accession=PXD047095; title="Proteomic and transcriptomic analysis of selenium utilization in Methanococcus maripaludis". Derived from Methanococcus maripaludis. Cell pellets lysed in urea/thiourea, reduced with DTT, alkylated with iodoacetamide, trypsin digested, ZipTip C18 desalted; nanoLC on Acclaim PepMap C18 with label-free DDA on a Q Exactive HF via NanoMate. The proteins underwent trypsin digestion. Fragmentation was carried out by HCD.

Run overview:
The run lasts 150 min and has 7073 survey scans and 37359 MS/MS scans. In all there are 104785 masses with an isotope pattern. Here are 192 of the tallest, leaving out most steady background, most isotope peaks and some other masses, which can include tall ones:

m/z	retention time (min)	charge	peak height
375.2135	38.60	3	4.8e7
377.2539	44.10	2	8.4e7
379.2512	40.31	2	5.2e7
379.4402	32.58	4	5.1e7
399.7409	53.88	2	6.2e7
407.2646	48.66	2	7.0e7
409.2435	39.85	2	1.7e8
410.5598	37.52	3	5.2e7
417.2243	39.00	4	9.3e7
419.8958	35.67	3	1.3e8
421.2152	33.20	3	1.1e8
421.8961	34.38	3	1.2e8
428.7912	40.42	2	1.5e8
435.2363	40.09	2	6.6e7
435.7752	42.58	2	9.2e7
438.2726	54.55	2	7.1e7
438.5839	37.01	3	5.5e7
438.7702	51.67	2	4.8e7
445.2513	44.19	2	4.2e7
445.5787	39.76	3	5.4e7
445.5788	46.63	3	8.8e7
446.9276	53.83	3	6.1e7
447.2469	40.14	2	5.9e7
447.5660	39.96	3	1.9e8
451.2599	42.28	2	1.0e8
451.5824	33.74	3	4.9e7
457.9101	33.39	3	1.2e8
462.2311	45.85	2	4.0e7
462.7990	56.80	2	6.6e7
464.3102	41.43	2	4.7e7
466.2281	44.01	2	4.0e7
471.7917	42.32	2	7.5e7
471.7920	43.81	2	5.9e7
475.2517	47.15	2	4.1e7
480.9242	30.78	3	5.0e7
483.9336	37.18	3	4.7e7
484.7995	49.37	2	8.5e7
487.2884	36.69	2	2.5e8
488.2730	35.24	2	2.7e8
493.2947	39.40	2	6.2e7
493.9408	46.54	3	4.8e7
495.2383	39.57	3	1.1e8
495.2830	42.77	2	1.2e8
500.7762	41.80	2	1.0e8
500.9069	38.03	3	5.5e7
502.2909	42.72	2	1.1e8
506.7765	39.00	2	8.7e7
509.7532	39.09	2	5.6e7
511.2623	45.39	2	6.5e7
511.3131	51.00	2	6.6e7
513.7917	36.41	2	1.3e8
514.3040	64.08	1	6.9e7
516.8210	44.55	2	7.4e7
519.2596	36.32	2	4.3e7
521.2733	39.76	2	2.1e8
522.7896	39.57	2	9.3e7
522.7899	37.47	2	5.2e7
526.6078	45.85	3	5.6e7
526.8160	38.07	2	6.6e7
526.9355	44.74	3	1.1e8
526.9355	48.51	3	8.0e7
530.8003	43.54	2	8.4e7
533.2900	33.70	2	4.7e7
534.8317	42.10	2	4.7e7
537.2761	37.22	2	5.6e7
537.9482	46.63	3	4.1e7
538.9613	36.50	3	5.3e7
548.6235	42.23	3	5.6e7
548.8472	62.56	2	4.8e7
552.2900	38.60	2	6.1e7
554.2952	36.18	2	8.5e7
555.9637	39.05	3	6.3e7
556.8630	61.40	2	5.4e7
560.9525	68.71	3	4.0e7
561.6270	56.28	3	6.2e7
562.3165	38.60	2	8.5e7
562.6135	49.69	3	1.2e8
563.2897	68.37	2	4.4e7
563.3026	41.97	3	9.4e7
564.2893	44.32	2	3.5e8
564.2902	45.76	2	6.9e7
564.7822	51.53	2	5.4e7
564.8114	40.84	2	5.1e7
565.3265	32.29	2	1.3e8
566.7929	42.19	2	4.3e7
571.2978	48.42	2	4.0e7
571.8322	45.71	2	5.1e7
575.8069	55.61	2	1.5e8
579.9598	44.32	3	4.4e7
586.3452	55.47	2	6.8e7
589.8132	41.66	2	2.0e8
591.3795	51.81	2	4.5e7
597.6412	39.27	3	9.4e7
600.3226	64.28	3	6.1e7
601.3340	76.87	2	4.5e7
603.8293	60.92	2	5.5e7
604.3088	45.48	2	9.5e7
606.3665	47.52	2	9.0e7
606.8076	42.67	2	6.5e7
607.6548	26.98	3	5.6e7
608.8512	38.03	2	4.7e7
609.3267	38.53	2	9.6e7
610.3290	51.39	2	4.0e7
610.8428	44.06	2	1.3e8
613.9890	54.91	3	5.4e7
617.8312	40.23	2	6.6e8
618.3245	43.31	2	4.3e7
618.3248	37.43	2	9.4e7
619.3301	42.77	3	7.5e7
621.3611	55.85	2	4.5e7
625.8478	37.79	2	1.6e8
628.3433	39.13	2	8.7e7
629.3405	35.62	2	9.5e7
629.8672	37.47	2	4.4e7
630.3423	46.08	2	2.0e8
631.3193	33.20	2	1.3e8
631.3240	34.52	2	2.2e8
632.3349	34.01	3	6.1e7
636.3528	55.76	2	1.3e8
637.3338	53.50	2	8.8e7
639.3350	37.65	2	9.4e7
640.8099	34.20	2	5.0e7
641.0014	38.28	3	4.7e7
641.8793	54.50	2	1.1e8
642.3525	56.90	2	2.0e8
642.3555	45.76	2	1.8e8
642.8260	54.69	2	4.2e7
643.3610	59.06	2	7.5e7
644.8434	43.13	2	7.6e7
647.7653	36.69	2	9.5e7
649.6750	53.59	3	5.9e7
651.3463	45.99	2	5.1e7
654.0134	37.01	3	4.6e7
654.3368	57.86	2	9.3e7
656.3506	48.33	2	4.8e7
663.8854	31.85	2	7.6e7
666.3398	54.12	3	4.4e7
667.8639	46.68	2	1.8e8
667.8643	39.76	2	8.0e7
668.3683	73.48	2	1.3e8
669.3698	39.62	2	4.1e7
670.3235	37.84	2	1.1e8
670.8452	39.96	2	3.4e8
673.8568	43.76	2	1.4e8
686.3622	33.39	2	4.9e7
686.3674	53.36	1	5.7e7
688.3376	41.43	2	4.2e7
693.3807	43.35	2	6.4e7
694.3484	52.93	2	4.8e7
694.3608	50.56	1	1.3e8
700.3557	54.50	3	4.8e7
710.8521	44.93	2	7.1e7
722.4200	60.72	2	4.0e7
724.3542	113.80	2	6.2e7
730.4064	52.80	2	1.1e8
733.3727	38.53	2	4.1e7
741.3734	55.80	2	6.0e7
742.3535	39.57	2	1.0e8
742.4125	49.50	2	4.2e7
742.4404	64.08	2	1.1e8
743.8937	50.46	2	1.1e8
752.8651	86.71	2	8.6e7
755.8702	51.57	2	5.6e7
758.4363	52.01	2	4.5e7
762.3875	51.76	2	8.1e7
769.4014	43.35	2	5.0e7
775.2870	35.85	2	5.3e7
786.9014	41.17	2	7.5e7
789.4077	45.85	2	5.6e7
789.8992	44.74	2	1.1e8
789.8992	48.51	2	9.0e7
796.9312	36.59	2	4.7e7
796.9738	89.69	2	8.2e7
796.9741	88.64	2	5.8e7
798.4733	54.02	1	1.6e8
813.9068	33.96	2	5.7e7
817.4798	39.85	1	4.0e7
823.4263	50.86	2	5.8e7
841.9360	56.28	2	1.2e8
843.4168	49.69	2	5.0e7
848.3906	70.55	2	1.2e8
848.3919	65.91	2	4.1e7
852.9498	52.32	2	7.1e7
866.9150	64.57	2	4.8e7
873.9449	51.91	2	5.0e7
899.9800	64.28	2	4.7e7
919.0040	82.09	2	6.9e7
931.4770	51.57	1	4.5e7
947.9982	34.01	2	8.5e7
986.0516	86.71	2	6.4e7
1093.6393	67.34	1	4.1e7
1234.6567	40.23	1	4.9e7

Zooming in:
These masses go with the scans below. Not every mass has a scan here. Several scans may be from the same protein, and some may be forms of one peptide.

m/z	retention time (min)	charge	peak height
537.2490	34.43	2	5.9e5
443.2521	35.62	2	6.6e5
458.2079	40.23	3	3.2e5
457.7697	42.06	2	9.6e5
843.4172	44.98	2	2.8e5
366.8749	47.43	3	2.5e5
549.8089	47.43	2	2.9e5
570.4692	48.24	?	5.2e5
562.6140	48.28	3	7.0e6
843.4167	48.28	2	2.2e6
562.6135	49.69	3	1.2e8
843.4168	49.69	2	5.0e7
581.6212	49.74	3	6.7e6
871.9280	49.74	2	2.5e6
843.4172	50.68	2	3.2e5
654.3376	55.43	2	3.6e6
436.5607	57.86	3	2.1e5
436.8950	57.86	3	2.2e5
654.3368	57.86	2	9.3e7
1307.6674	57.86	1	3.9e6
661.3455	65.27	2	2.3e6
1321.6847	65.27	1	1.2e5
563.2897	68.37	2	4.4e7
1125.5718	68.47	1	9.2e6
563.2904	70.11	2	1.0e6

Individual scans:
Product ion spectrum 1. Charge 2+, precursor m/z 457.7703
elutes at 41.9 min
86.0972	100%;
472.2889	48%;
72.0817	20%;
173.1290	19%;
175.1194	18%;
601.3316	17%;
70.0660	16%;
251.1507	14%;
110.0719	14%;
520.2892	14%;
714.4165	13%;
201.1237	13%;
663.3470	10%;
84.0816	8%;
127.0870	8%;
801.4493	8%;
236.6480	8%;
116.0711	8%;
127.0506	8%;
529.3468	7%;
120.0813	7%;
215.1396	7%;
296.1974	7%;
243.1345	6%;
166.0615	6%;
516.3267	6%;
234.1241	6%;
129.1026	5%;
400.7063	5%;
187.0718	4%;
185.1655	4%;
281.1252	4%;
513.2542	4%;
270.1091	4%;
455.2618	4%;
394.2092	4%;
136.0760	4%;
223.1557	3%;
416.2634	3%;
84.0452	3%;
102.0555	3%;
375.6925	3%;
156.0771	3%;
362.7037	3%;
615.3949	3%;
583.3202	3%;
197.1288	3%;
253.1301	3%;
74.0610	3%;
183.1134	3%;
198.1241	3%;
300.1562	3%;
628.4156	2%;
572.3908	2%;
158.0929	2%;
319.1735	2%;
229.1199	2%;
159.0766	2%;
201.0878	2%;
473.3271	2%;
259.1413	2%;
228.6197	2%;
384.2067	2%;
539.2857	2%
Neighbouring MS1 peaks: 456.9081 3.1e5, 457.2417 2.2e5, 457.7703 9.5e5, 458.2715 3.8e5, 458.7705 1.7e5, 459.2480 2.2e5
Hits: {"LSIEPVTR": "fairly confident"}
From: F420-non-reducing hydrogenase large subunit (HNP85_000520, A0A8T4CLH4)
Matched peaks:
  70.0660 imm P
  72.0817 imm V
  74.0610 imm T
  84.0452 imm E-H2O
  86.0972 imm L/I
  102.0555 imm E
  158.0929 y1-NH3
  173.1290 a2
  175.1194 y1
  183.1134 b2-H2O
  197.1288 internal-PV
  201.1237 b2
  215.1396 internal-IE-CO
  236.6480 y4^2
  243.1345 internal-IE
  259.1413 y2-NH3
  296.1974 b3-H2O
  455.2618 y4-NH3
  472.2889 y4
  583.3202 y5-H2O
  601.3316 y5
  714.4165 y6
  801.4493 y7

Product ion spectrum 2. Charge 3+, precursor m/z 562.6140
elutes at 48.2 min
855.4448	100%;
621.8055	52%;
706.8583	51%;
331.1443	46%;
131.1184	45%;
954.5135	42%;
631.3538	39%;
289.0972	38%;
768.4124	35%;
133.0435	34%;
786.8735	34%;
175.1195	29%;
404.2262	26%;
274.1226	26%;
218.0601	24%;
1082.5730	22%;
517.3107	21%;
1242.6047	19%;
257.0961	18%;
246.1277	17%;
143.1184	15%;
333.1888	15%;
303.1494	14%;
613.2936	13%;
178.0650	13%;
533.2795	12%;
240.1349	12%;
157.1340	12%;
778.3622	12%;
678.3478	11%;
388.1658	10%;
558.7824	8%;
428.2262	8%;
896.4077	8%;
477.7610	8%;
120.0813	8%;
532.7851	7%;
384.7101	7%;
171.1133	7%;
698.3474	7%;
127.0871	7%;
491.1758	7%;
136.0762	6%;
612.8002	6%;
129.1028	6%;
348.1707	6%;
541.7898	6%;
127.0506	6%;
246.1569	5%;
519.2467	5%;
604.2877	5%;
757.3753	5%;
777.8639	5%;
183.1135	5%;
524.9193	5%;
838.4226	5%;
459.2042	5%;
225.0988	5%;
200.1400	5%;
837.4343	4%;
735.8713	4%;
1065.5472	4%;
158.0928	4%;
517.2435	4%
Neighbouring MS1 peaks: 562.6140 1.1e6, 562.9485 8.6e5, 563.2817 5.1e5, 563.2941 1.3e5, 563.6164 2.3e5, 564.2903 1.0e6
Hits: {"IC[Carbamidomethyl]GIC[Carbamidomethyl]QVSHNLASAR": "confident"}
From: F420-non-reducing hydrogenase large subunit (HNP85_000520, A0A8T4CLH4)
Matched peaks:
  133.0435 imm C(cam)
  143.1184 internal-GI-CO
  158.0928 y1-NH3
  171.1133 internal-GI
  175.1195 y1
  218.0601 internal-C[Carbamidomethyl]G
  225.0988 internal-SH
  246.1277 a2
  246.1569 y2
  274.1226 b2
  289.0972 internal-C[Carbamidomethyl]Q
  303.1494 a3
  331.1443 b3
  333.1888 y3
  384.7101 y7^2
  388.1658 internal-C[Carbamidomethyl]QV
  404.2262 y4
  428.2262 y8^2
  459.2042 internal-GIC[Carbamidomethyl]Q
  477.7610 y9^2
  491.1758 internal-C[Carbamidomethyl]GIC[Carbamidomethyl]
  517.3107 y5
  524.9193 y14^3
  532.7851 y10-H2O^2
  533.2795 y10-NH3^2
  541.7898 y10^2
  612.8002 y11-H2O^2
  613.2936 y11-NH3^2
  621.8055 y11^2
  631.3538 y6
  678.3478 y12^2
  698.3474 y13-NH3^2
  706.8583 y13^2
  768.4124 y7
  777.8639 y14-H2O^2
  778.3622 y14-NH3^2
  786.8735 y14^2
  837.4343 y8-H2O
  838.4226 y8-NH3
  855.4448 y8
  954.5135 y9
  1065.5472 y10-NH3
  1082.5730 y10
  1242.6047 y11

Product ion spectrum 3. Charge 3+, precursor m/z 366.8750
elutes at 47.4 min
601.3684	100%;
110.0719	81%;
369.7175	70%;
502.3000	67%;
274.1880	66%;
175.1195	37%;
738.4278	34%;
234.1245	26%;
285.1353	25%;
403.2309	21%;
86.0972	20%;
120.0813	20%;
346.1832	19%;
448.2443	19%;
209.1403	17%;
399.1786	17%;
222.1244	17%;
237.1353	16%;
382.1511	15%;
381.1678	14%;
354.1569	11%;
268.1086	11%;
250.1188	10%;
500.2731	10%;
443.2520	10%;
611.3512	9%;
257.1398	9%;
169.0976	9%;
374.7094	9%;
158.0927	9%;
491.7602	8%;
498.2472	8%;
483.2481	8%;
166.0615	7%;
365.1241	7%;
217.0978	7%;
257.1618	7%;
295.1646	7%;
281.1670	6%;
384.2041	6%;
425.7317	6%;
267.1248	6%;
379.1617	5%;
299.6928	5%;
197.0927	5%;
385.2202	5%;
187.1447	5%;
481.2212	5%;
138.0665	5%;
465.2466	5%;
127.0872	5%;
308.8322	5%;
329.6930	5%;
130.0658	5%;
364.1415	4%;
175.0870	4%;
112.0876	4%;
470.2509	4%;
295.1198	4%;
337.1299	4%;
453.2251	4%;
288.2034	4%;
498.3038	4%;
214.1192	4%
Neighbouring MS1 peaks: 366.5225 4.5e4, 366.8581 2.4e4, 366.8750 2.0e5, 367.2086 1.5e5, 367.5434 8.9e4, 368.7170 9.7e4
Hits: {"VNFHVVEVR": "confident"}
From: F420-non-reducing hydrogenase large subunit (HNP85_000520, A0A8T4CLH4)
Matched peaks:
  110.0719 imm H
  112.0876 imm R-NH3
  120.0813 imm F
  158.0927 y1-NH3
  175.1195 y1
  197.0927 b2-NH3
  209.1403 internal-HV-CO
  214.1192 b2
  237.1353 internal-HV
  257.1398 internal-FH-CO
  257.1618 y2-NH3
  274.1880 y2
  285.1353 internal-FH
  369.7175 y6^2
  384.2041 internal-FHV
  385.2202 y3-H2O
  399.1786 internal-NFH
  403.2309 y3
  443.2520 y7^2
  465.2466 internal-HVVE
  470.2509 a4
  481.2212 b4-NH3
  491.7602 y8-NH3^2
  498.2472 b4
  500.2731 y8^2
  502.3000 y4
  601.3684 y5
  738.4278 y6

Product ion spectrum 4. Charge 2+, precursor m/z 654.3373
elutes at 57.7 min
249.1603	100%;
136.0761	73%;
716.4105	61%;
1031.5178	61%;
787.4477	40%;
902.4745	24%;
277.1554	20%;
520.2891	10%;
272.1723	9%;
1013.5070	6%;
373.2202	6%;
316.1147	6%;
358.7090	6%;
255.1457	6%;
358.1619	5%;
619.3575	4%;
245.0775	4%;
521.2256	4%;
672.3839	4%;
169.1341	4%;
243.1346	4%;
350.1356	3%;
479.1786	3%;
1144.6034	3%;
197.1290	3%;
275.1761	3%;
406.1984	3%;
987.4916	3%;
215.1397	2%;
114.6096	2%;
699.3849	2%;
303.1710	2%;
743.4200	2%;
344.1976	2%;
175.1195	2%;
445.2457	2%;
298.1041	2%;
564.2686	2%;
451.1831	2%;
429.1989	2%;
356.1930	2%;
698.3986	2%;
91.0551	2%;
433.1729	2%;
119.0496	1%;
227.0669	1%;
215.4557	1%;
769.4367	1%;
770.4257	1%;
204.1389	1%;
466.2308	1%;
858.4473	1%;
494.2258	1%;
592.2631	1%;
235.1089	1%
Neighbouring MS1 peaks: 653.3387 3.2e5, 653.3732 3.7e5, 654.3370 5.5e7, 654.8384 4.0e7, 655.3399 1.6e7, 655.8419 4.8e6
Hits: {"YIEDAPVFTPR": "confident"}
From: F420-non-reducing hydrogenase large subunit (HNP85_000520, A0A8T4CLH4)
Matched peaks:
  136.0761 imm Y
  169.1341 internal-PV-CO
  175.1195 y1
  197.1290 internal-PV
  215.1397 internal-IE-CO
  227.0669 internal-ED-H2O
  243.1346 internal-IE
  245.0775 internal-ED
  249.1603 a2
  255.1457 y2-NH3
  272.1723 y2
  277.1554 b2
  298.1041 internal-EDA-H2O
  316.1147 internal-EDA
  344.1976 internal-PVF
  356.1930 y3-NH3
  358.1619 internal-IED
  358.7090 y6^2
  373.2202 y3
  406.1984 b3
  429.1989 internal-IEDA
  445.2457 internal-PVFT
  520.2891 y4
  521.2256 b4
  564.2686 a5
  592.2631 b5
  619.3575 y5
  698.3986 y6-H2O
  699.3849 y6-NH3
  716.4105 y6
  769.4367 y7-H2O
  770.4257 y7-NH3
  787.4477 y7
  902.4745 y8
  1013.5070 y9-H2O
  1031.5178 y9
  1144.6034 y10

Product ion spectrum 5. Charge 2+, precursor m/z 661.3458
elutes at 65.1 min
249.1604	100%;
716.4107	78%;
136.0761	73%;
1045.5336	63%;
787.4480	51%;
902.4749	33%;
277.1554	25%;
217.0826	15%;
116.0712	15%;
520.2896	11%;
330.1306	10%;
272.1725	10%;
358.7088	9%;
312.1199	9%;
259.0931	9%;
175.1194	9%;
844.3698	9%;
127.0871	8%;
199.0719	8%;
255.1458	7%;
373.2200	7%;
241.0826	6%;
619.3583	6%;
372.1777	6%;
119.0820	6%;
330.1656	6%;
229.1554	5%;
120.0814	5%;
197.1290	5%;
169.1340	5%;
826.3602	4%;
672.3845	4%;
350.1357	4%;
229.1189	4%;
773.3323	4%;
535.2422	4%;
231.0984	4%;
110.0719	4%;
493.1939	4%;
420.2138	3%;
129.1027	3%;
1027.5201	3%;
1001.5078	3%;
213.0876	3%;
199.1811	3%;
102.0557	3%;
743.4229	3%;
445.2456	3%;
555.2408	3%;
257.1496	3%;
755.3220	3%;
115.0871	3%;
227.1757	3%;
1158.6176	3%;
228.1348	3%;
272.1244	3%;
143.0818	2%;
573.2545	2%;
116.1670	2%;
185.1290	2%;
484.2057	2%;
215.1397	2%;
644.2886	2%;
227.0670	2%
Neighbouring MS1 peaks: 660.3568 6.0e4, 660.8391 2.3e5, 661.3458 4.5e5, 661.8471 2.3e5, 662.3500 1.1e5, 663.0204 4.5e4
Against scan 4, the neutral mass is about 14.02 Da heavier. The peaks in common include scan 4's y2, y3, y4, y5, y6, y6^2, y7 and y8. Shifted by that mass: scan 4's b3 to 420.2138, b4 to 535.2422, y9 to 1045.5336, y10 to 1158.6176.
Hits: {"YIE[Methyl]DAPVFTPR": "fairly confident"}
From: F420-non-reducing hydrogenase large subunit (HNP85_000520, A0A8T4CLH4)
Matched peaks:
  120.0814 imm F
  136.0761 imm Y
  169.1340 internal-PV-CO
  175.1194 y1
  197.1290 internal-PV
  229.1554 internal-IE[Methyl]-CO
  231.0984 internal-E[Methyl]D-CO
  241.0826 internal-E[Methyl]D-H2O
  249.1604 a2
  255.1458 y2-NH3
  257.1496 internal-IE[Methyl]
  259.0931 internal-E[Methyl]D
  272.1725 y2
  277.1554 b2
  312.1199 internal-E[Methyl]DA-H2O
  330.1306 internal-E[Methyl]DA
  358.7088 y6^2
  372.1777 internal-IE[Methyl]D
  373.2200 y3
  420.2138 b3
  445.2456 internal-PVFT
  520.2896 y4
  535.2422 b4
  619.3583 y5
  716.4107 y6
  787.4480 y7
  902.4749 y8
  1027.5201 y9-H2O
  1045.5336 y9
  1158.6176 y10

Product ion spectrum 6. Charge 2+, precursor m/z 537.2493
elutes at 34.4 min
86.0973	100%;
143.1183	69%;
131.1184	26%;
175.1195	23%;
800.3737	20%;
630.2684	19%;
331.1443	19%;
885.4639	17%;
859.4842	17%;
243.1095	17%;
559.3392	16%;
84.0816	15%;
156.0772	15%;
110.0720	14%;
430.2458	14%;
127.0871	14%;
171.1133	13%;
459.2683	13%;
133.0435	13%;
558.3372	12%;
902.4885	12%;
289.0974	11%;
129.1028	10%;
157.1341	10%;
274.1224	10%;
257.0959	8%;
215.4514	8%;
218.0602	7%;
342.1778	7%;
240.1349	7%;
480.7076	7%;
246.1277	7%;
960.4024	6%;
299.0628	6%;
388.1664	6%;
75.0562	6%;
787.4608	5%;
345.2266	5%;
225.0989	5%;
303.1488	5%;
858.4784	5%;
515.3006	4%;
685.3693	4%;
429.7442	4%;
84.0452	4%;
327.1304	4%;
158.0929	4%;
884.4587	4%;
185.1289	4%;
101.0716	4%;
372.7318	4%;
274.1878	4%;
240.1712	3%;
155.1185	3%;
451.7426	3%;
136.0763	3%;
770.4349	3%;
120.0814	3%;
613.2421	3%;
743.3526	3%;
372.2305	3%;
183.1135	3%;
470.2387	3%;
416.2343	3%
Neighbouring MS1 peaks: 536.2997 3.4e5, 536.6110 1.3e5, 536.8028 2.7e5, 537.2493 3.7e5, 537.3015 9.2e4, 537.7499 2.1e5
Against scan 2, the neutral mass is about 612.34 Da lighter. Recurring here: scan 2's b2 and b3. Moved by the same mass: that scan's y7 to 156.0772 (y1 here), y8 to 243.1095 (y2 here), y9 to 342.1778 (y3 here), y10 to 470.2387 (y4 here), y11 to 630.2684 (y5 here).
Hits: {"IC[Carbamidomethyl]GIC[Carbamidomethyl]QVSH": "confident"}
From: F420-non-reducing hydrogenase large subunit (HNP85_000520, A0A8T4CLH4)
Matched peaks:
  84.0452 imm Q-NH3
  86.0973 imm L/I
  101.0716 imm Q
  110.0720 imm H
  133.0435 imm C(cam)
  156.0772 y1
  225.0989 y2-H2O
  243.1095 y2
  246.1277 a2
  274.1224 b2
  303.1488 a3
  331.1443 b3
  342.1778 y3
  388.1664 internal-C[Carbamidomethyl]QV
  470.2387 y4
  480.7076 y8^2
  613.2421 y5-NH3
  630.2684 y5
  743.3526 y6
  800.3737 y7
  960.4024 y8

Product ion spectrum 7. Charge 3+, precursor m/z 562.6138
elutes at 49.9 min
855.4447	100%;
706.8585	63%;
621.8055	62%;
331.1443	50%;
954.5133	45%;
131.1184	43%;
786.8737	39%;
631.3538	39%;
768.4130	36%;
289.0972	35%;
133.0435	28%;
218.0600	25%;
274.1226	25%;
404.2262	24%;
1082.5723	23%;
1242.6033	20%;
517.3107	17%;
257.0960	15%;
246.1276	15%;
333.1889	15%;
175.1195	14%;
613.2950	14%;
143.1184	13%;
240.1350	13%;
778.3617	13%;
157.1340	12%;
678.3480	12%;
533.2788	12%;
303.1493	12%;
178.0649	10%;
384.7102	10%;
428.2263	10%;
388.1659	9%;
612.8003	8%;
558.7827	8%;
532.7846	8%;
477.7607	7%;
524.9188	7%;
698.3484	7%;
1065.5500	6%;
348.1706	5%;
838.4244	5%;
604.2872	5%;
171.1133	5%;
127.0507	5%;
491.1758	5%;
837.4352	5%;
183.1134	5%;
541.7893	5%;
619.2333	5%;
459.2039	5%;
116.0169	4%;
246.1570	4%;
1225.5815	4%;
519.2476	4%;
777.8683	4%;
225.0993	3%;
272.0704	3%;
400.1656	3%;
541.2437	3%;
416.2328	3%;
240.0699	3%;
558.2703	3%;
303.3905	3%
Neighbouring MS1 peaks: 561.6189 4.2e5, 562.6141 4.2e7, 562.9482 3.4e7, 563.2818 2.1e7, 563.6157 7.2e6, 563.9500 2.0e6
The same precursor as scan 2, but 2 min later. Recurring here: scan 2's y10, y10^2, y11, y11^2, y12^2, y13^2, y14^2 and y14^3.
Hits: {"IC[Carbamidomethyl]GIC[Carbamidomethyl]QVSHNLASAR": "confident"}
From: F420-non-reducing hydrogenase large subunit (HNP85_000520, A0A8T4CLH4)
Matched peaks:
  133.0435 imm C(cam)
  143.1184 internal-GI-CO
  171.1133 internal-GI
  175.1195 y1
  218.0600 internal-C[Carbamidomethyl]G
  225.0993 internal-SH
  246.1276 a2
  246.1570 y2
  274.1226 b2
  289.0972 internal-C[Carbamidomethyl]Q
  303.1493 a3
  331.1443 b3
  333.1889 y3
  384.7102 y7^2
  388.1659 internal-C[Carbamidomethyl]QV
  404.2262 y4
  428.2263 y8^2
  459.2039 internal-GIC[Carbamidomethyl]Q
  477.7607 y9^2
  491.1758 internal-C[Carbamidomethyl]GIC[Carbamidomethyl]
  517.3107 y5
  524.9188 y14^3
  532.7846 y10-H2O^2
  533.2788 y10-NH3^2
  541.7893 y10^2
  612.8003 y11-H2O^2
  613.2950 y11-NH3^2
  621.8055 y11^2
  631.3538 y6
  678.3480 y12^2
  698.3484 y13-NH3^2
  706.8585 y13^2
  768.4130 y7
  777.8683 y14-H2O^2
  778.3617 y14-NH3^2
  786.8737 y14^2
  837.4352 y8-H2O
  838.4244 y8-NH3
  855.4447 y8
  954.5133 y9
  1065.5500 y10-NH3
  1082.5723 y10
  1225.5815 y11-NH3
  1242.6033 y11

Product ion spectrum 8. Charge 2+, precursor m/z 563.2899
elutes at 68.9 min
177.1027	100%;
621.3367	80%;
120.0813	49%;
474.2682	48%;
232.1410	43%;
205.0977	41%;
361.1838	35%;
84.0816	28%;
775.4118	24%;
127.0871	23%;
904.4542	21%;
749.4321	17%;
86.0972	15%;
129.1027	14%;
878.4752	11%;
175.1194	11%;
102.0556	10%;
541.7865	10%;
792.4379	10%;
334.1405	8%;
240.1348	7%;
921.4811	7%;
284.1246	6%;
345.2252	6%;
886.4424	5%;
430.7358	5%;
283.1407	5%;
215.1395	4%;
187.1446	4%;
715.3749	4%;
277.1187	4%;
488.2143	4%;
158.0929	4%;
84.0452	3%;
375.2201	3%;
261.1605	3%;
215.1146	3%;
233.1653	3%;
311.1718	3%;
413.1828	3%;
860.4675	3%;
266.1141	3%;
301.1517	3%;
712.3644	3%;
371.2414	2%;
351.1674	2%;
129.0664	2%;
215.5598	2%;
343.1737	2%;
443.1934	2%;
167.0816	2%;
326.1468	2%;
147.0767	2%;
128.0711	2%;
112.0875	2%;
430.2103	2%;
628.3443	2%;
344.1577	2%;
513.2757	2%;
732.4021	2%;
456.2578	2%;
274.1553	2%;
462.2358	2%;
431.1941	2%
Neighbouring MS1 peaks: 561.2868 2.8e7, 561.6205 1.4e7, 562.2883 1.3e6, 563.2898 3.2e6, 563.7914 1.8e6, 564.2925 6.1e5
Hits: {"GFEK[Carbamyl]FLEGR": "fairly confident", "[Carbamyl]-GFEKFLEGR": "doubtful"}
These differ only in where the modification sits.
From: F420-non-reducing hydrogenase large subunit (HNP85_000520, A0A8T4CLH4)
Matched peaks, taking the likeliest candidate:
  84.0452 imm E-H2O
  86.0972 imm L/I
  102.0556 imm E
  112.0875 imm R-NH3
  120.0813 imm F
  158.0929 y1-NH3
  175.1194 y1
  177.1027 a2
  205.0977 b2
  215.1146 y2-NH3
  232.1410 y2
  233.1653 internal-FL-CO
  261.1605 internal-FL
  277.1187 internal-FE
  283.1407 internal-EK[Carbamyl]-H2O
  301.1517 internal-EK[Carbamyl]
  311.1718 y5^2
  334.1405 b3
  343.1737 y3-H2O
  344.1577 y3-NH3
  361.1838 y3
  456.2578 y4-H2O
  474.2682 y4
  488.2143 b4-NH3
  621.3367 y5
  775.4118 y6-NH3
  792.4379 y6
  904.4542 y7-NH3
  921.4811 y7

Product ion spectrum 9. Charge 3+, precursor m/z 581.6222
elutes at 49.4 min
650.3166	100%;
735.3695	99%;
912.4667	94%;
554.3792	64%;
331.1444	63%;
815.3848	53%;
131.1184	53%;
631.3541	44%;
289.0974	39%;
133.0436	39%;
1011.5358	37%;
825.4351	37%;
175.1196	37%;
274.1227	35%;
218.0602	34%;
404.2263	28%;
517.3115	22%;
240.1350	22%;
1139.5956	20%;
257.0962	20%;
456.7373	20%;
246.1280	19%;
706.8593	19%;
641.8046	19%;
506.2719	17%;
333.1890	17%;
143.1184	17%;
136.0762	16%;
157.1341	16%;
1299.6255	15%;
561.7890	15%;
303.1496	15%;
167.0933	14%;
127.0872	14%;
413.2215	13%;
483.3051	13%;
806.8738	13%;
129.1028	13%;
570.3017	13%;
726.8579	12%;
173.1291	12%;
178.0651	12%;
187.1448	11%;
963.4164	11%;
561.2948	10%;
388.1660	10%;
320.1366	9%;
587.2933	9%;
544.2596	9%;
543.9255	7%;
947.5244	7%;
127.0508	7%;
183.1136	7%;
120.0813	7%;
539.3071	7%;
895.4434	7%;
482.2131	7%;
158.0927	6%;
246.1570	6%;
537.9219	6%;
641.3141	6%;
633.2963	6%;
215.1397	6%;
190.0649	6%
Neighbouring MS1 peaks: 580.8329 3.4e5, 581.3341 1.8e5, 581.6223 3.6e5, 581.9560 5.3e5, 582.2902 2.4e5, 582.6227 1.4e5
Relative to scan 2, the neutral mass is about 57.02 Da heavier. Shared peaks include scan 2's b2, b3, y1, y2, y3, y4, y5 and y6. Moved by the same mass, divided by the ion's charge: that scan's y7 to 825.4351, y7^2 to 413.2215, y8 to 912.4667, y8^2 to 456.7373, y9 to 1011.5358.
Hits: {"IC[Carbamidomethyl]GIC[Carbamidomethyl]QVSH[Carbamidomethyl]NLASAR": "fairly confident"}
From: F420-non-reducing hydrogenase large subunit (HNP85_000520, A0A8T4CLH4)
Matched peaks:
  133.0436 imm C(cam)
  158.0927 y1-NH3
  175.1196 y1
  190.0649 internal-C[Carbamidomethyl]G-CO
  218.0602 internal-C[Carbamidomethyl]G
  246.1280 a2
  246.1570 y2
  274.1227 b2
  289.0974 internal-C[Carbamidomethyl]Q
  303.1496 a3
  331.1444 b3
  333.1890 y3
  388.1660 internal-C[Carbamidomethyl]QV
  404.2263 y4
  413.2215 y7^2
  456.7373 y8^2
  506.2719 y9^2
  517.3115 y5
  543.9255 y14^3
  544.2596 y14^3+i
  561.2948 y10-H2O^2
  561.7890 y10-NH3^2
  570.3017 y10^2
  631.3541 y6
  641.3141 y11-H2O^2
  641.8046 y11-NH3^2
  650.3166 y11^2
  706.8593 y12^2
  726.8579 y13-NH3^2
  735.3695 y13^2
  806.8738 y14-NH3^2
  815.3848 y14^2
  825.4351 y7
  895.4434 y8-NH3
  912.4667 y8
  1011.5358 y9
  1139.5956 y10
  1299.6255 y11

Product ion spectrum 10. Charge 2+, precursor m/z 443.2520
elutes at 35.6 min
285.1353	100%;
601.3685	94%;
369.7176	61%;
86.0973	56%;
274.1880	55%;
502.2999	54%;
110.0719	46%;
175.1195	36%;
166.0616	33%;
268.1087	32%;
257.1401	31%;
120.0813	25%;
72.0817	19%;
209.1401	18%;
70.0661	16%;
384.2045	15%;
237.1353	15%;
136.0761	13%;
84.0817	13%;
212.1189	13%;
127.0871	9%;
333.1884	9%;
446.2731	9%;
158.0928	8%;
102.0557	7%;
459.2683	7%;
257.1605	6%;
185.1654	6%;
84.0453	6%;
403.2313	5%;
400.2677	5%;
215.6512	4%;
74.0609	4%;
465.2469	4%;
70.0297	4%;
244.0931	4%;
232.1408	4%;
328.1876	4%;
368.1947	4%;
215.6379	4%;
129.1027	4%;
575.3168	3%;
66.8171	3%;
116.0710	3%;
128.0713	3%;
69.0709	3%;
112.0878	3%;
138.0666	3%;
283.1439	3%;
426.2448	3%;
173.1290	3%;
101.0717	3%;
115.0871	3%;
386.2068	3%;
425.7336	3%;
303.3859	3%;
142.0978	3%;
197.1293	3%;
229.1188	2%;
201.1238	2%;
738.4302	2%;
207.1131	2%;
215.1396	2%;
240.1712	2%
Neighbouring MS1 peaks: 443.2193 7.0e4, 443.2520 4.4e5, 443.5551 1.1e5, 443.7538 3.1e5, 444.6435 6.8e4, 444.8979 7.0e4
Compared with scan 3, this peptide measures about 213.11 Da lighter. Shared peaks include that scan's y1, y2, y3, y4, y5, y6 and y6^2. Shifted by that mass: scan 3's b4 to 285.1353 (b2 here).
Hits: {"FHVVEVR": "confident"}
From: F420-non-reducing hydrogenase large subunit (HNP85_000520, A0A8T4CLH4)
Matched peaks:
  72.0817 imm V
  84.0453 imm E-H2O
  102.0557 imm E
  110.0719 imm H
  112.0878 imm R-NH3
  120.0813 imm F
  158.0928 y1-NH3
  175.1195 y1
  201.1238 internal-VE-CO
  209.1401 internal-HV-CO
  229.1188 internal-VE
  237.1353 internal-HV
  257.1401 a2
  257.1605 y2-NH3
  274.1880 y2
  285.1353 b2
  328.1876 internal-VVE
  369.7176 y6^2
  384.2045 b3
  386.2068 y3-NH3
  403.2313 y3
  465.2469 internal-HVVE
  502.2999 y4
  601.3685 y5
  738.4302 y6

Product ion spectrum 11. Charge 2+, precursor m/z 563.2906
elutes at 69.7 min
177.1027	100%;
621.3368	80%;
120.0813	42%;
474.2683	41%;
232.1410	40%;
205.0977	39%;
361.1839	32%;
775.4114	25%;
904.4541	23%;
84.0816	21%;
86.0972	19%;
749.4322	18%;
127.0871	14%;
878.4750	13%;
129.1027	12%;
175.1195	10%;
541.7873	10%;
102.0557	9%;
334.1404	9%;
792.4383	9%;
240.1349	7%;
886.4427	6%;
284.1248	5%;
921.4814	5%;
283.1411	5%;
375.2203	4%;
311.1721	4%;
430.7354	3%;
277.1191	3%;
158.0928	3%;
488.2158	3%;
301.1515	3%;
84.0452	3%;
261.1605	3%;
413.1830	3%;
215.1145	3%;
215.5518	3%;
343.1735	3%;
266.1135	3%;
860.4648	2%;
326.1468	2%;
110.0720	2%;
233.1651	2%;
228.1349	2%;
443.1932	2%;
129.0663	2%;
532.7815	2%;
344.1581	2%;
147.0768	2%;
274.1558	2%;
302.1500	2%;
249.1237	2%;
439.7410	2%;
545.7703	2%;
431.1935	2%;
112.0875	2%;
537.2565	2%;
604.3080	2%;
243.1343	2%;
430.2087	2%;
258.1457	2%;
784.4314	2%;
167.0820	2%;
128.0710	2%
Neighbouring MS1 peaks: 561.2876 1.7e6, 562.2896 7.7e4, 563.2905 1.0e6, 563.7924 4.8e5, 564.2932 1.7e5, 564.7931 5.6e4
Same precursor as scan 8. Recurring here: scan 8's y1, y2, y3, y4, y5, y5^2, y6 and y7.
Hits: {"GFEK[Carbamyl]FLEGR": "fairly confident"}
From: F420-non-reducing hydrogenase large subunit (HNP85_000520, A0A8T4CLH4)
Matched peaks:
  84.0452 imm E-H2O
  86.0972 imm L/I
  102.0557 imm E
  112.0875 imm R-NH3
  120.0813 imm F
  158.0928 y1-NH3
  175.1195 y1
  177.1027 a2
  205.0977 b2
  215.1145 y2-NH3
  232.1410 y2
  233.1651 internal-FL-CO
  243.1343 internal-LE
  249.1237 internal-FE-CO
  261.1605 internal-FL
  277.1191 internal-FE
  283.1411 internal-EK[Carbamyl]-H2O
  301.1515 internal-EK[Carbamyl]
  311.1721 y5^2
  334.1404 b3
  343.1735 y3-H2O
  344.1581 y3-NH3
  361.1839 y3
  474.2683 y4
  488.2158 b4-NH3
  604.3080 y5-NH3
  621.3368 y5
  775.4114 y6-NH3
  792.4383 y6
  904.4541 y7-NH3
  921.4814 y7

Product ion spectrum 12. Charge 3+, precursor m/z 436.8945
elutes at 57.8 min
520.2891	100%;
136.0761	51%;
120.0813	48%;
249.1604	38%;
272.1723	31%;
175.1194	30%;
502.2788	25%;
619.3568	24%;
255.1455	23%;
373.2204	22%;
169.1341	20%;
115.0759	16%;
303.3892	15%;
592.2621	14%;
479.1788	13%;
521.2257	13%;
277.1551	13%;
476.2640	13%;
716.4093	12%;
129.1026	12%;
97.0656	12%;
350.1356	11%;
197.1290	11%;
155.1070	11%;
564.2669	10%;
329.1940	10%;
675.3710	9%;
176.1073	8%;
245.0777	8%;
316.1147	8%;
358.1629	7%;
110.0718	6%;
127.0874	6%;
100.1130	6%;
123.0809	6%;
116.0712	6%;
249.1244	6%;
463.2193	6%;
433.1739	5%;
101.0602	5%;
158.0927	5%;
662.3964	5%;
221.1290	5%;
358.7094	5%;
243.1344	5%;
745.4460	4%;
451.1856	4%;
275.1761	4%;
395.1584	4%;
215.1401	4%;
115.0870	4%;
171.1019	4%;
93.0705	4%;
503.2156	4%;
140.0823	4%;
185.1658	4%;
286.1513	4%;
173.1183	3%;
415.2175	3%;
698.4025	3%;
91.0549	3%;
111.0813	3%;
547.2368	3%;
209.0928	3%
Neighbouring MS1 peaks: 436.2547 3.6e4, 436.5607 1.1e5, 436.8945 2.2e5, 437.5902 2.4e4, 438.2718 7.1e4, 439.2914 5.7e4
Hits: {"YIEDAPVFTPR at M+1": "confident"}
From: F420-non-reducing hydrogenase large subunit (HNP85_000520, A0A8T4CLH4)
Matched peaks:
  120.0813 imm F
  136.0761 imm Y
  158.0927 y1-NH3
  169.1341 internal-PV-CO
  175.1194 y1
  197.1290 internal-PV
  215.1401 internal-IE-CO
  221.1290 internal-FT-CO
  243.1344 internal-IE
  245.0777 internal-ED
  249.1244 internal-FT
  249.1604 a2
  255.1455 y2-NH3
  272.1723 y2
  277.1551 b2
  316.1147 internal-EDA
  358.1629 internal-IED
  358.7094 y6^2
  373.2204 y3
  502.2788 y4-H2O
  503.2156 b4-H2O
  520.2891 y4
  521.2257 b4
  564.2669 a5
  592.2621 b5
  619.3568 y5
  698.4025 y6-H2O
  716.4093 y6

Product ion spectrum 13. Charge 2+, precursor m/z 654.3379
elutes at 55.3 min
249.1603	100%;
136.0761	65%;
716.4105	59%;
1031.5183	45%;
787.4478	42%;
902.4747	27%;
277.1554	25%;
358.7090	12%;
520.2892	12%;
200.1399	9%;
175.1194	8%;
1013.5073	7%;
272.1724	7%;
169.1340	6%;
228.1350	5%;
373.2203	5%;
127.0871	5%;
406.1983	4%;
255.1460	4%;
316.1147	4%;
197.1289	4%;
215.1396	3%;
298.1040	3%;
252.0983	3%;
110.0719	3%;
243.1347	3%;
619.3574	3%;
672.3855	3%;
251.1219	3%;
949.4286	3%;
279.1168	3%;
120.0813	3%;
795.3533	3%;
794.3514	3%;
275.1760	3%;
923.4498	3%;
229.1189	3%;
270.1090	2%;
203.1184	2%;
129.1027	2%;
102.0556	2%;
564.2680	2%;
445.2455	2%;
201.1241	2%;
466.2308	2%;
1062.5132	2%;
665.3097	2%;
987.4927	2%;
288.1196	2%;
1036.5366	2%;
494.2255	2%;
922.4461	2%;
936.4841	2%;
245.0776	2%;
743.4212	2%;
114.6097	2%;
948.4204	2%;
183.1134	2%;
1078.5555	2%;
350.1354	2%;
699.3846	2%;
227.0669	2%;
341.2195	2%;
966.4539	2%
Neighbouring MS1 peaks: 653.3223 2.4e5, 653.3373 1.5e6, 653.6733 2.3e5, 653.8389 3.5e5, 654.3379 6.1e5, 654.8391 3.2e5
The same precursor as scan 4, but 2 min earlier. Recurring here: that scan's y3, y4, y5, y6, y6^2, y7, y8 and y9.
Hits: {"YIEDAPVFTPR": "confident"}
From: F420-non-reducing hydrogenase large subunit (HNP85_000520, A0A8T4CLH4)
Matched peaks:
  102.0556 imm E
  120.0813 imm F
  136.0761 imm Y
  169.1340 internal-PV-CO
  175.1194 y1
  197.1289 internal-PV
  215.1396 internal-IE-CO
  227.0669 internal-ED-H2O
  243.1347 internal-IE
  245.0776 internal-ED
  249.1603 a2
  255.1460 y2-NH3
  272.1724 y2
  277.1554 b2
  298.1040 internal-EDA-H2O
  316.1147 internal-EDA
  358.7090 y6^2
  373.2203 y3
  406.1983 b3
  445.2455 internal-PVFT
  520.2892 y4
  619.3574 y5
  699.3846 y6-NH3
  716.4105 y6
  787.4478 y7
  902.4747 y8
  1013.5073 y9-H2O
  1031.5183 y9

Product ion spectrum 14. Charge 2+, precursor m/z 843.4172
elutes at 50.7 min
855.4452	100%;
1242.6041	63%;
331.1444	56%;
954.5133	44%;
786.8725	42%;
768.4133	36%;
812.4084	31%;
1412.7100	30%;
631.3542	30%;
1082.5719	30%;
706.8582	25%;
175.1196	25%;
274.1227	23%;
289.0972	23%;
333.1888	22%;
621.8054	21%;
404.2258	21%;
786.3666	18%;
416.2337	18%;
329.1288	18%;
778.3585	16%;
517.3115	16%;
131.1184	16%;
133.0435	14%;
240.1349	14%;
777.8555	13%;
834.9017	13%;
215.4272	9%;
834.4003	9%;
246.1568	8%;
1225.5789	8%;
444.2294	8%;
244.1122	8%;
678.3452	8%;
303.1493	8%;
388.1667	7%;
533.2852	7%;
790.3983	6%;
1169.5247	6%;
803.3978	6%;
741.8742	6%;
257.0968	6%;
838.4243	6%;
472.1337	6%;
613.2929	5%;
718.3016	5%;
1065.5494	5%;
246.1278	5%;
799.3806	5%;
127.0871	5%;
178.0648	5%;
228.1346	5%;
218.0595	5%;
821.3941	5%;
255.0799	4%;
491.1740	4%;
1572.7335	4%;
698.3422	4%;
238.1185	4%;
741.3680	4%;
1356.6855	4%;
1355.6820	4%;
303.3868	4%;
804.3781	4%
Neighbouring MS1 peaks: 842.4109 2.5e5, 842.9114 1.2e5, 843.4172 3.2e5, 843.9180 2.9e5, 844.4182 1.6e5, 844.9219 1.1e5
Same neutral mass as scan 7, at another charge. Recurring here: scan 7's y8, y9, y10, y11, y11^2, y12^2, y13^2 and y14^2.
Hits: {"IC[Carbamidomethyl]GIC[Carbamidomethyl]QVSHNLASAR": "confident"}
From: F420-non-reducing hydrogenase large subunit (HNP85_000520, A0A8T4CLH4)
Matched peaks:
  133.0435 imm C(cam)
  175.1196 y1
  218.0595 internal-C[Carbamidomethyl]G
  228.1346 internal-QV
  246.1278 a2
  246.1568 y2
  274.1227 b2
  289.0972 internal-C[Carbamidomethyl]Q
  303.1493 a3
  331.1444 b3
  333.1888 y3
  388.1667 internal-C[Carbamidomethyl]QV
  404.2258 y4
  416.2337 a4
  444.2294 b4
  491.1740 internal-C[Carbamidomethyl]GIC[Carbamidomethyl]
  517.3115 y5
  613.2929 y11-NH3^2
  621.8054 y11^2
  631.3542 y6
  678.3452 y12^2
  698.3422 y13-NH3^2
  706.8582 y13^2
  768.4133 y7
  778.3585 y14-NH3^2
  786.8725 y14^2
  834.9017 precursor-NH3^2
  838.4243 y8-NH3
  855.4452 y8
  954.5133 y9
  1065.5494 y10-NH3
  1082.5719 y10
  1169.5247 b10
  1225.5789 y11-NH3
  1242.6041 y11
  1355.6820 y12
  1356.6855 y12+i
  1412.7100 y13
  1572.7335 y14

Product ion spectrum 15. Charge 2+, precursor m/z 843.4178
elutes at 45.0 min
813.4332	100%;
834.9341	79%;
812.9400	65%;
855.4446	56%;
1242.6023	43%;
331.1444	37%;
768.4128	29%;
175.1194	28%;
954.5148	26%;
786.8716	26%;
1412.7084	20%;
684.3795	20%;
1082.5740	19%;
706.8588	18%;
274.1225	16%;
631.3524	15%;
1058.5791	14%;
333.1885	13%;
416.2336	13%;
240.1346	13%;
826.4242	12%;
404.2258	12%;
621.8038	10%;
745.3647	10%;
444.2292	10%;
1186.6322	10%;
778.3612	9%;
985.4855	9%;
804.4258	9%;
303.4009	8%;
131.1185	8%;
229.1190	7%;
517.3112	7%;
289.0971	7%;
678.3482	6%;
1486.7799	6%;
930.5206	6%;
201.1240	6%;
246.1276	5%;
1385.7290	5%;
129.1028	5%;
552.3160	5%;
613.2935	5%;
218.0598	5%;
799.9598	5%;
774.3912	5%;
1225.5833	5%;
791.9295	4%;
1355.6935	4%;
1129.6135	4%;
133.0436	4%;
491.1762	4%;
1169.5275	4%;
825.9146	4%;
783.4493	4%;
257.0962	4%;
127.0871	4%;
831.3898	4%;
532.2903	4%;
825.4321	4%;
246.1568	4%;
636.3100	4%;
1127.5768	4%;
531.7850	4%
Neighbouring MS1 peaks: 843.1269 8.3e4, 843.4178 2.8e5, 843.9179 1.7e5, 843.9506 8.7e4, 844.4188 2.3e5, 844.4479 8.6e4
The same neutral mass as scan 2, in a different charge state, but 3 min earlier. Recurring here: that scan's y8, y9, y10, y11, y11^2, y12^2, y13^2 and y14^2.
Hits: {"IC[Carbamidomethyl]GIC[Carbamidomethyl]QVSHNLASAR": "confident"}
From: F420-non-reducing hydrogenase large subunit (HNP85_000520, A0A8T4CLH4)
Matched peaks:
  133.0436 imm C(cam)
  175.1194 y1
  218.0598 internal-C[Carbamidomethyl]G
  246.1276 a2
  246.1568 y2
  274.1225 b2
  289.0971 internal-C[Carbamidomethyl]Q
  331.1444 b3
  333.1885 y3
  404.2258 y4
  416.2336 a4
  444.2292 b4
  491.1762 internal-C[Carbamidomethyl]GIC[Carbamidomethyl]
  517.3112 y5
  613.2935 y11-NH3^2
  621.8038 y11^2
  631.3524 y6
  678.3482 y12^2
  706.8588 y13^2
  768.4128 y7
  778.3612 y14-NH3^2
  786.8716 y14^2
  831.3898 b7
  855.4446 y8
  954.5148 y9
  1082.5740 y10
  1169.5275 b10
  1225.5833 y11-NH3
  1242.6023 y11
  1355.6935 y12
  1412.7084 y13

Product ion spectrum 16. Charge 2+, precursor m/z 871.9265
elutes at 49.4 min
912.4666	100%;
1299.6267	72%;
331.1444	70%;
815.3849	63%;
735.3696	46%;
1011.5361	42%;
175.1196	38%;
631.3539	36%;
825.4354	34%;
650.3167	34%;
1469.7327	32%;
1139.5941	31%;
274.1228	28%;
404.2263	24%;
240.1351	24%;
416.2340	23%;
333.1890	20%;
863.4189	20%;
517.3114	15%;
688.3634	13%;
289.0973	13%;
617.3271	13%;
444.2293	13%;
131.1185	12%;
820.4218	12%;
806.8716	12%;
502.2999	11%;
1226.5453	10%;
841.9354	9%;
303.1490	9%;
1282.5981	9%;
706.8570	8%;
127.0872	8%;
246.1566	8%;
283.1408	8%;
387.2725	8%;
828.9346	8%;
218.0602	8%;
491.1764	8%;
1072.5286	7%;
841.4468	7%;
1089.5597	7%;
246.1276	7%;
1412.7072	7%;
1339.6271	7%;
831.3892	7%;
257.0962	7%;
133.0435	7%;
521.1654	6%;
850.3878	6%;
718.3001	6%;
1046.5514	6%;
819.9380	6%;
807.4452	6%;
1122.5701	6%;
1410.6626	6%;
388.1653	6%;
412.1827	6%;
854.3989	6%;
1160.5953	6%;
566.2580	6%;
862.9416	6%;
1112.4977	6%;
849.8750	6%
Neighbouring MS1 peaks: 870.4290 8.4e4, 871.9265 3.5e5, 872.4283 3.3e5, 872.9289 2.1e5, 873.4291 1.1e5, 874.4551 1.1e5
Same neutral mass as scan 9, at another charge and at about the same time. Recurring here: that scan's y8, y9, y10, y11, y11^2, y12^2, y13^2 and y14^2.
Hits: {"IC[Carbamidomethyl]GIC[Carbamidomethyl]QVSH[Carbamidomethyl]NLASAR": "fairly confident"}
From: F420-non-reducing hydrogenase large subunit (HNP85_000520, A0A8T4CLH4)
Matched peaks:
  133.0435 imm C(cam)
  175.1196 y1
  218.0602 internal-C[Carbamidomethyl]G
  246.1276 a2
  246.1566 y2
  274.1228 b2
  289.0973 internal-C[Carbamidomethyl]Q
  303.1490 a3
  331.1444 b3
  333.1890 y3
  388.1653 internal-C[Carbamidomethyl]QV
  404.2263 y4
  416.2340 a4
  444.2293 b4
  491.1764 internal-C[Carbamidomethyl]GIC[Carbamidomethyl]
  517.3114 y5
  631.3539 y6
  650.3167 y11^2
  706.8570 y12^2
  735.3696 y13^2
  806.8716 y14-NH3^2
  815.3849 y14^2
  825.4354 y7
  831.3892 b7
  863.4189 precursor-NH3^2
  912.4666 y8
  1011.5361 y9
  1112.4977 b9
  1122.5701 y10-NH3
  1139.5941 y10
  1226.5453 b10
  1282.5981 y11-NH3
  1299.6267 y11
  1339.6271 b11
  1410.6626 b12
  1412.7072 y12
  1469.7327 y13

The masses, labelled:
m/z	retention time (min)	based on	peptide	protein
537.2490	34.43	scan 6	IC[Carbamidomethyl]GIC[Carbamidomethyl]QVSH	F420-non-reducing hydrogenase large subunit (A0A8T4CLH4)
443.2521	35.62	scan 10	FHVVEVR	F420-non-reducing hydrogenase large subunit (A0A8T4CLH4)
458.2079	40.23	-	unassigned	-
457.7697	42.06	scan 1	LSIEPVTR	F420-non-reducing hydrogenase large subunit (A0A8T4CLH4)
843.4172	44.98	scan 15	IC[Carbamidomethyl]GIC[Carbamidomethyl]QVSHNLASAR	F420-non-reducing hydrogenase large subunit (A0A8T4CLH4)
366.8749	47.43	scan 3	VNFHVVEVR	F420-non-reducing hydrogenase large subunit (A0A8T4CLH4)
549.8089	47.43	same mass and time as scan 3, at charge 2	VNFHVVEVR	F420-non-reducing hydrogenase large subunit (A0A8T4CLH4)
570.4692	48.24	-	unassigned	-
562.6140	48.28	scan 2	IC[Carbamidomethyl]GIC[Carbamidomethyl]QVSHNLASAR	F420-non-reducing hydrogenase large subunit (A0A8T4CLH4)
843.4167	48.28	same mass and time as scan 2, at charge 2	IC[Carbamidomethyl]GIC[Carbamidomethyl]QVSHNLASAR	F420-non-reducing hydrogenase large subunit (A0A8T4CLH4)
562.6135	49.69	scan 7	IC[Carbamidomethyl]GIC[Carbamidomethyl]QVSHNLASAR	F420-non-reducing hydrogenase large subunit (A0A8T4CLH4)
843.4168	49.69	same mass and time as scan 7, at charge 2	IC[Carbamidomethyl]GIC[Carbamidomethyl]QVSHNLASAR	F420-non-reducing hydrogenase large subunit (A0A8T4CLH4)
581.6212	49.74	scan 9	IC[Carbamidomethyl]GIC[Carbamidomethyl]QVSH[Carbamidomethyl]NLASAR	F420-non-reducing hydrogenase large subunit (A0A8T4CLH4)
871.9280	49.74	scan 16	IC[Carbamidomethyl]GIC[Carbamidomethyl]QVSH[Carbamidomethyl]NLASAR	F420-non-reducing hydrogenase large subunit (A0A8T4CLH4)
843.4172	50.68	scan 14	IC[Carbamidomethyl]GIC[Carbamidomethyl]QVSHNLASAR	F420-non-reducing hydrogenase large subunit (A0A8T4CLH4)
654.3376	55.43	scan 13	YIEDAPVFTPR	F420-non-reducing hydrogenase large subunit (A0A8T4CLH4)
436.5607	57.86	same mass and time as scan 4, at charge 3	YIEDAPVFTPR	F420-non-reducing hydrogenase large subunit (A0A8T4CLH4)
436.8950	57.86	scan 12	YIEDAPVFTPR at M+1	F420-non-reducing hydrogenase large subunit (A0A8T4CLH4)
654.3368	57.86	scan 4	YIEDAPVFTPR	F420-non-reducing hydrogenase large subunit (A0A8T4CLH4)
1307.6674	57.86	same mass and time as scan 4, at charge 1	YIEDAPVFTPR	F420-non-reducing hydrogenase large subunit (A0A8T4CLH4)
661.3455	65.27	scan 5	YIE[Methyl]DAPVFTPR	F420-non-reducing hydrogenase large subunit (A0A8T4CLH4)
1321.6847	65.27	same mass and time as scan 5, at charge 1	YIE[Methyl]DAPVFTPR	F420-non-reducing hydrogenase large subunit (A0A8T4CLH4)
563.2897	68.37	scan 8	GFEK[Carbamyl]FLEGR (site uncertain)	F420-non-reducing hydrogenase large subunit (A0A8T4CLH4)
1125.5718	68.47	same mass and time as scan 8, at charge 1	GFEK[Carbamyl]FLEGR (site uncertain)	F420-non-reducing hydrogenase large subunit (A0A8T4CLH4)
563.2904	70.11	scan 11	GFEK[Carbamyl]FLEGR	F420-non-reducing hydrogenase large subunit (A0A8T4CLH4)

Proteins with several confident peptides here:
- Scans 1, 2, 3, 4, 5, 6, 7, 8, 9, 10, 11, 12, 13, 14, 15 and 16: 7 peptides of F420-non-reducing hydrogenase large subunit (HNP85_000520, A0A8T4CLH4). These scans cover residues 4-11 and 31-74 of its 471 residues.